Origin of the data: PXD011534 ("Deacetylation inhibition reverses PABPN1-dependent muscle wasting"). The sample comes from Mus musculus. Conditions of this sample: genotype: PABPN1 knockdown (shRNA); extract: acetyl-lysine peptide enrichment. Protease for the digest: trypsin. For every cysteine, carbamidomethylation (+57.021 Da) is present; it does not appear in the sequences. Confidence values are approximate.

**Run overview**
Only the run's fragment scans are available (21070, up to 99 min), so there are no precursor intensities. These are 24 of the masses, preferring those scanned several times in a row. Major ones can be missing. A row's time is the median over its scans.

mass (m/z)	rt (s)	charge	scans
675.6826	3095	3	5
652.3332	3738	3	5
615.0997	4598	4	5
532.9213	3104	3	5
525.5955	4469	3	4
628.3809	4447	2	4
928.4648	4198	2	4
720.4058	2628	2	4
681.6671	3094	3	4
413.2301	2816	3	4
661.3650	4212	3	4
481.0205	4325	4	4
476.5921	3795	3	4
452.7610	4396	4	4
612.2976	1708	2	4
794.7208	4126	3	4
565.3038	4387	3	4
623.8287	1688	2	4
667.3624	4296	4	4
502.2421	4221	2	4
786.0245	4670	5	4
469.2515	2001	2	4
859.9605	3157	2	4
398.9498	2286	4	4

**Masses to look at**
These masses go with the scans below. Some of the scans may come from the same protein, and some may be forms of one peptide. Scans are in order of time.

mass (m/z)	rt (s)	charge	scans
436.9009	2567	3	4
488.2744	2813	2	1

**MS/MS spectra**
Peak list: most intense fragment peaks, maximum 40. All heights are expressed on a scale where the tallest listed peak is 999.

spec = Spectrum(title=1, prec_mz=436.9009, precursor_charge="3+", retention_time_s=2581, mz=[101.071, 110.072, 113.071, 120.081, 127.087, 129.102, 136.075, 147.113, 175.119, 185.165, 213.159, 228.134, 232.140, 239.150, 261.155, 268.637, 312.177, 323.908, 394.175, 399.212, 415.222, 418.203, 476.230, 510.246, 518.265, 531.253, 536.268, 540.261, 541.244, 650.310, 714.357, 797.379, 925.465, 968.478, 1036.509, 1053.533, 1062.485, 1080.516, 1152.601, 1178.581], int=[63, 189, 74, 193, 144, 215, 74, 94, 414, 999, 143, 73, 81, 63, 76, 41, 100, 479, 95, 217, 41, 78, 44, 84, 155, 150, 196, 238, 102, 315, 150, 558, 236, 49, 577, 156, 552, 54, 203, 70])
Interpretation: LVQK(ac)FNHSHR via the M+1 peak (prob. 95%)
Source protein: NSFL1 cofactor p47 (Nsfl1c, Q9CZ44)
Marked peaks:
immonium Q	101.071
immonium H	110.072
immonium F	120.081
y1	175.119
a2	185.165
b2	213.159
internal VQ	228.134
y4 2+	268.637
y2	312.177
y3	399.212
y4	536.268
y5	650.310
y6	797.379

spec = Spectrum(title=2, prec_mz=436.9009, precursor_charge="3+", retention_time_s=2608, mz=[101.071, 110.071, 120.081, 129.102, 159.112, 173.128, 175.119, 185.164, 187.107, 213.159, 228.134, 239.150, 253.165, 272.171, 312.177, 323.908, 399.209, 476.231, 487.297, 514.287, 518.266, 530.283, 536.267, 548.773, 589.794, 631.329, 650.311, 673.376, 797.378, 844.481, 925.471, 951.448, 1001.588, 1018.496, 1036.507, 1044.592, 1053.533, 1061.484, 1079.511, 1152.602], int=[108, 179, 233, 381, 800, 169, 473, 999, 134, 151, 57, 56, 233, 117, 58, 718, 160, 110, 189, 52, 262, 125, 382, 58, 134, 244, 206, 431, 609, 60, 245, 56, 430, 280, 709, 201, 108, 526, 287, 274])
Interpretation: LVQK(ac)FNHSHR via the M+1 peak (prob. 80%); else LVQ(deam)K(ac)FNHSHR (prob. 15%)
Source protein: NSFL1 cofactor p47 (Nsfl1c, Q9CZ44)
Marked peaks, taking the likeliest candidate:
immonium Q	101.071
immonium H	110.071
immonium F	120.081
y1	175.119
a2	185.164
b2	213.159
y2	312.177
y3	399.209
y4	536.267
y5	650.311
y6	797.378

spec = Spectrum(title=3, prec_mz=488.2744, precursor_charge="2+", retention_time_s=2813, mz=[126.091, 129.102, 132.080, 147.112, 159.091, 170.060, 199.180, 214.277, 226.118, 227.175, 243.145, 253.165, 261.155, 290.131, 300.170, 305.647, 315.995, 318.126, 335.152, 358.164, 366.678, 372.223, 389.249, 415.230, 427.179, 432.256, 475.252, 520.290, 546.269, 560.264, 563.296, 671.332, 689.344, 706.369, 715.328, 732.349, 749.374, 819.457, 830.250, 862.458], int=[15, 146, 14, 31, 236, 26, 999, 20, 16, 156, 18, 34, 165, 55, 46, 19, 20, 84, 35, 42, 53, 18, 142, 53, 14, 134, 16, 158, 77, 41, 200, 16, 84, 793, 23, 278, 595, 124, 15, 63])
Interpretation: IIWMK(carb)NK (prob. 85%)
Source protein: Myosin-binding protein H (Mybph, P70402)
Marked peaks:
y1-H2O	129.102
y1	147.112
immonium W	159.091
a2	199.180
b2	227.175
y2-H2O	243.145
y2	261.155
internal WM-CO	290.131
internal IW	300.170
internal WM	318.126
y5-NH3 2+	366.678
y3	432.256
y4-NH3	546.269
y4	563.296
y5-NH3	732.349
y5	749.374
y6	862.458

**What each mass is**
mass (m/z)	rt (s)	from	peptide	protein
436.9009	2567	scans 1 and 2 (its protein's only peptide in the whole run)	LVQK(ac)FNHSHR via the M+1 peak	Nsfl1c (rests on one peptide)
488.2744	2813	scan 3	IIWMK(carb)NK	Mybph